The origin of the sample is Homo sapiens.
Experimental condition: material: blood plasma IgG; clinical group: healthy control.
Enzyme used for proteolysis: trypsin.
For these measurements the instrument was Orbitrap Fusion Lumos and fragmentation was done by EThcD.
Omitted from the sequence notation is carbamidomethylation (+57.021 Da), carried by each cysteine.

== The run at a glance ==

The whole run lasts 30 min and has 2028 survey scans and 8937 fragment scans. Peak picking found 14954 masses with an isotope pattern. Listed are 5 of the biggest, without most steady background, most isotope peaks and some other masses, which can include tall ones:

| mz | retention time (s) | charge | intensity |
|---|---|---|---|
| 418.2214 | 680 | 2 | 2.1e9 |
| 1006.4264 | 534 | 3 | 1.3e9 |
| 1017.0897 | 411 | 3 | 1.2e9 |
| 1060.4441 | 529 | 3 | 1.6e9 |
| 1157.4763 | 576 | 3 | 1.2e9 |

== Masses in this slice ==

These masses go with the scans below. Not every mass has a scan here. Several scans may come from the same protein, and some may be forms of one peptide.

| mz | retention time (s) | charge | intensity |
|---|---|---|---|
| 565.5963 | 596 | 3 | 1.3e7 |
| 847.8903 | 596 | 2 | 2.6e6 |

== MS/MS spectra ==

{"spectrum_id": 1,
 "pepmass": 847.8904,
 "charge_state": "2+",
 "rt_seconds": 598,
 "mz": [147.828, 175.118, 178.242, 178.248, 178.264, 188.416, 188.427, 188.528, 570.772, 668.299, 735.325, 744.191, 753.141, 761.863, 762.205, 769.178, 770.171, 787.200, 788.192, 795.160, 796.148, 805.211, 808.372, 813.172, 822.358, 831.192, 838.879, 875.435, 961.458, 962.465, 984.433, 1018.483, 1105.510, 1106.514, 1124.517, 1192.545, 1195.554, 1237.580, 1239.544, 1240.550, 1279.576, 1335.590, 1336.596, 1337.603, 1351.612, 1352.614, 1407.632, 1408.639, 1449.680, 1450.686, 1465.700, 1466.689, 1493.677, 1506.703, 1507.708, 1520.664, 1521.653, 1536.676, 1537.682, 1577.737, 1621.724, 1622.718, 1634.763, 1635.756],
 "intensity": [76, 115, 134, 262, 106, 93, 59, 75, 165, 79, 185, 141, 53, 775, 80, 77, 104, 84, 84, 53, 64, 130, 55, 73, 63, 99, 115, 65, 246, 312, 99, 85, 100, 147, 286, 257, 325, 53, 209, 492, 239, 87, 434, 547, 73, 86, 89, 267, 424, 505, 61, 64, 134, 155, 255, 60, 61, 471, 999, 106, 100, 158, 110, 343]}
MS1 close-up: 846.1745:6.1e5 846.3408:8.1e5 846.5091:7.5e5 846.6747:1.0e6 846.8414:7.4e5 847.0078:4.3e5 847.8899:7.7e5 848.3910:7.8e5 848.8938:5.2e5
Likeliest peptide: GDGIPDRFSGSSSGAER
Confidence: 99%
From: Immunoglobulin lambda variable 4-69 (IGLV4-69, A0A075B6H9)
Peak assignments:
* 1537.68 = c(16)
* 761.86 = y(15)++
* 1337.60 = c(14)
* 1450.69 = z(14)+H
* 1240.55 = z(12)+H
* 1536.68 = c(16)-H
* 1336.60 = z(13)
* 1449.68 = z(14)
* 962.47 = c(9)
* 1124.52 = z(11)
* 1408.64 = c(15)
* 1192.55 = c(12)-H
* 1507.71 = z(15)+H
* 961.46 = c(9)-H
* 1279.58 = c(13)-H
* 1239.54 = z(12)
* 735.33 = z(8)+H
* 570.77 = y(11)++
* 1622.72 = z(16) isotope
* 1506.70 = z(15)
* 1106.51 = c(11)
* 175.12 = y(1)
* 838.88 = precursor-H2O++
* 1105.51 = c(11)-H
* 1621.72 = z(16)
* 984.43 = y(10)
* 1407.63 = c(15)-H
* 1335.59 = y(13)-NH3
* 1352.61 = y(13)
* 1018.48 = c(10)-H
* 668.30 = y(13)-NH3++
* 875.44 = c(8)
* 822.36 = z(9)+H
* 1465.70 = y(14)
* 1520.66 = b(16)

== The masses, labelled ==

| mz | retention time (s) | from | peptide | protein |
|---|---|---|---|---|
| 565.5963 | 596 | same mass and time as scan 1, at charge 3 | GDGIPDRFSGSSSGAER | IGLV4-69 |
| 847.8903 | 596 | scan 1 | GDGIPDRFSGSSSGAER | IGLV4-69 |